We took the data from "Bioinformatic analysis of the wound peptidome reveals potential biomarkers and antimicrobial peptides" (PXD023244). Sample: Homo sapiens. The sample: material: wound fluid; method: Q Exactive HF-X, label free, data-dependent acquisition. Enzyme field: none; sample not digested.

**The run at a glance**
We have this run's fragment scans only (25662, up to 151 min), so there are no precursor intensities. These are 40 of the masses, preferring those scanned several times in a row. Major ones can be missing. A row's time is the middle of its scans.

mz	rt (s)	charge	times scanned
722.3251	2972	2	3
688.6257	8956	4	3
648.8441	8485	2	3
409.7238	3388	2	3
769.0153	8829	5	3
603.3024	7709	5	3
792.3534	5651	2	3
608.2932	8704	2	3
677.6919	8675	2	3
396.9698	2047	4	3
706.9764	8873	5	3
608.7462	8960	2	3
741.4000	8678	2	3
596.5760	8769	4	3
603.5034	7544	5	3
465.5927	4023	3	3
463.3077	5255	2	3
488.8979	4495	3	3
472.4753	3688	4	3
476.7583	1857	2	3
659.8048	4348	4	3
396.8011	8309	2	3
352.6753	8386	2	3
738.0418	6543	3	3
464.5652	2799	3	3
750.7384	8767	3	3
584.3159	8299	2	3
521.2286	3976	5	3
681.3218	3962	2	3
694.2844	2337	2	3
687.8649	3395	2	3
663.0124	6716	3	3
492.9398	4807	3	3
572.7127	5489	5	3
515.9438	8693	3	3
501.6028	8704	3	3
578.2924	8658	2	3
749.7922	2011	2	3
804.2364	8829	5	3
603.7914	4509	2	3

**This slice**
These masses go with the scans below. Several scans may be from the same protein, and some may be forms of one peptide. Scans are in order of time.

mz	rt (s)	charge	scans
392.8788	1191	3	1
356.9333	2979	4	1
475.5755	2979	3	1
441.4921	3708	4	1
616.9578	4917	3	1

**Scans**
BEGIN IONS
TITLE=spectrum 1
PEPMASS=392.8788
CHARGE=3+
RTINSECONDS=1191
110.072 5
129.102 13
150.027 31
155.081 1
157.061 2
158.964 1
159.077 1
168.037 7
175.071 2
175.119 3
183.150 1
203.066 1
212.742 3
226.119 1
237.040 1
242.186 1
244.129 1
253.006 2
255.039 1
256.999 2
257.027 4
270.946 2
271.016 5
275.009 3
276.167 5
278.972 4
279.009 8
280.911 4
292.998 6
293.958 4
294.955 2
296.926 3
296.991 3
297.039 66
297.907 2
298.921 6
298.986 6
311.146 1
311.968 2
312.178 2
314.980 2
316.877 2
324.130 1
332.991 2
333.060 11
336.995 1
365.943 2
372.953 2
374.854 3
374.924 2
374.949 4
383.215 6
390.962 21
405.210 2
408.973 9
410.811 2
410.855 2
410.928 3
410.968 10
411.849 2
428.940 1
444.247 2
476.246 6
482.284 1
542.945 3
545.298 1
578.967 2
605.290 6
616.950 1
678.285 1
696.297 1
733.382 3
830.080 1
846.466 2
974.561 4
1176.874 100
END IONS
Suggested sequence: SDKLKEAETR
Posterior probability: 90%
Peak annotations:
a2 175.07
y1 175.12
b2 203.07
y2 276.17
y3 405.21
b4 444.25
y4 476.25
y9^2 545.30
y5 605.29
y6 733.38
y7 846.47
y8 974.56

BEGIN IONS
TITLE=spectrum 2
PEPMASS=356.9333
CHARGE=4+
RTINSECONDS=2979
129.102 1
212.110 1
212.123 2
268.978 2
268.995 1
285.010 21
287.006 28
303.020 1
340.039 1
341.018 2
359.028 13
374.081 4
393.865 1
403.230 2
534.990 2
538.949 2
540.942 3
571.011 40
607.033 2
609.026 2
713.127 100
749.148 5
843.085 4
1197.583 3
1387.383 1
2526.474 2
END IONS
Suggested sequence: NIDHLGEDKLRD
Posterior probability: 60%
Alternative assignments: something unlisted (40%)
Peak annotations:
y3 403.23
y10 1197.58

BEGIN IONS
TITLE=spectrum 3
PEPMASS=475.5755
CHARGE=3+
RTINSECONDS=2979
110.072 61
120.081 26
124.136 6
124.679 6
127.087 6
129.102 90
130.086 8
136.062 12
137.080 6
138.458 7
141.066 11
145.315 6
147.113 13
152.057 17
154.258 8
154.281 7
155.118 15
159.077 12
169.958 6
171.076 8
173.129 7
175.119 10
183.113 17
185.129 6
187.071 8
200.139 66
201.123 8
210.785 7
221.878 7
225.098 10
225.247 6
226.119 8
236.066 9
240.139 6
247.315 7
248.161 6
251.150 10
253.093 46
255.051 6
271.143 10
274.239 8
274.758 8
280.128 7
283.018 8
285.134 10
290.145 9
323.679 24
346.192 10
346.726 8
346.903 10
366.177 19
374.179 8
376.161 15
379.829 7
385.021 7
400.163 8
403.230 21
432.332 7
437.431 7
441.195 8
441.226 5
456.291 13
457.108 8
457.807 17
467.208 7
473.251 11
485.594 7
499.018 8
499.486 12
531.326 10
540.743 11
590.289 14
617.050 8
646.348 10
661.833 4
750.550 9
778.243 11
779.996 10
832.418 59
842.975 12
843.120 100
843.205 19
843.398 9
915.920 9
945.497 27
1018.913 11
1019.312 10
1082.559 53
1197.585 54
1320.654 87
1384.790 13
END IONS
Suggested sequence: NIDHLGEDKLRD
Posterior probability: 99%
Peak annotations:
immonium H 110.07
a2 200.14
y2 290.15
y5^2 323.68
int IDH 366.18
y3 403.23
y8^2 473.25
y4 531.33
y10-18^2 590.29
y5 646.35
y7 832.42
y8 945.50
y9 1082.56
y10 1197.59

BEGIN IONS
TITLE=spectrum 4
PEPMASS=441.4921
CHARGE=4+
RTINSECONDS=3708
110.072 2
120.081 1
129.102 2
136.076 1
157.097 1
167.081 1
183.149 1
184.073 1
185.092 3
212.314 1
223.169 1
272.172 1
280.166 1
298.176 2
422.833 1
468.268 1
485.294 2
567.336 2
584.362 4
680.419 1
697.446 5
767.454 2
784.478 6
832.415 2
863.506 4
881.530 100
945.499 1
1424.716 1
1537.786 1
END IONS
Suggested sequence: KPLNIDHLGEDKLRD
Posterior probability: 90%
Peak annotations:
immonium H 110.07
y7 832.42
y8 945.50
y12 1424.72
y13 1537.79

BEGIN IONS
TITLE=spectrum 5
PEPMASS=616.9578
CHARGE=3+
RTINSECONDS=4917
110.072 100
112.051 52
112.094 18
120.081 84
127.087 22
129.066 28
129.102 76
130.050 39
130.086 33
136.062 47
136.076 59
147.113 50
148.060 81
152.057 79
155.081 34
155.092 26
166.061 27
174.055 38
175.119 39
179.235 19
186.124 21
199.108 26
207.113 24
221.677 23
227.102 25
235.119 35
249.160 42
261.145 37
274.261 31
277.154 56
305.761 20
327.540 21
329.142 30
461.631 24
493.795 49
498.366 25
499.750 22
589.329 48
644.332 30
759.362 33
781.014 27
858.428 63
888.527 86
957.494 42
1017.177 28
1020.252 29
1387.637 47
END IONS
Suggested sequence: no peptide assigned

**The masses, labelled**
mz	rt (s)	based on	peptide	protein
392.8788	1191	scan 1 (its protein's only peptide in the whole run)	SDKLKEAETR	TPM1 (or a close relative) (rests on one peptide)
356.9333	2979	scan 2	NIDHLGEDKLRD (uncertain)	TNNT3, if the peptide is right
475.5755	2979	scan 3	NIDHLGEDKLRD	TNNT3
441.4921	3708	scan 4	KPLNIDHLGEDKLRD	TNNT3
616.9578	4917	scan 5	no label	-

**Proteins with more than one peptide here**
- Scans 3 and 4: 2 peptides of Troponin T, fast skeletal muscle (TNNT3, P45378). These scans cover residues 195-209 of its 269 residues. Scan 2 may belong here too.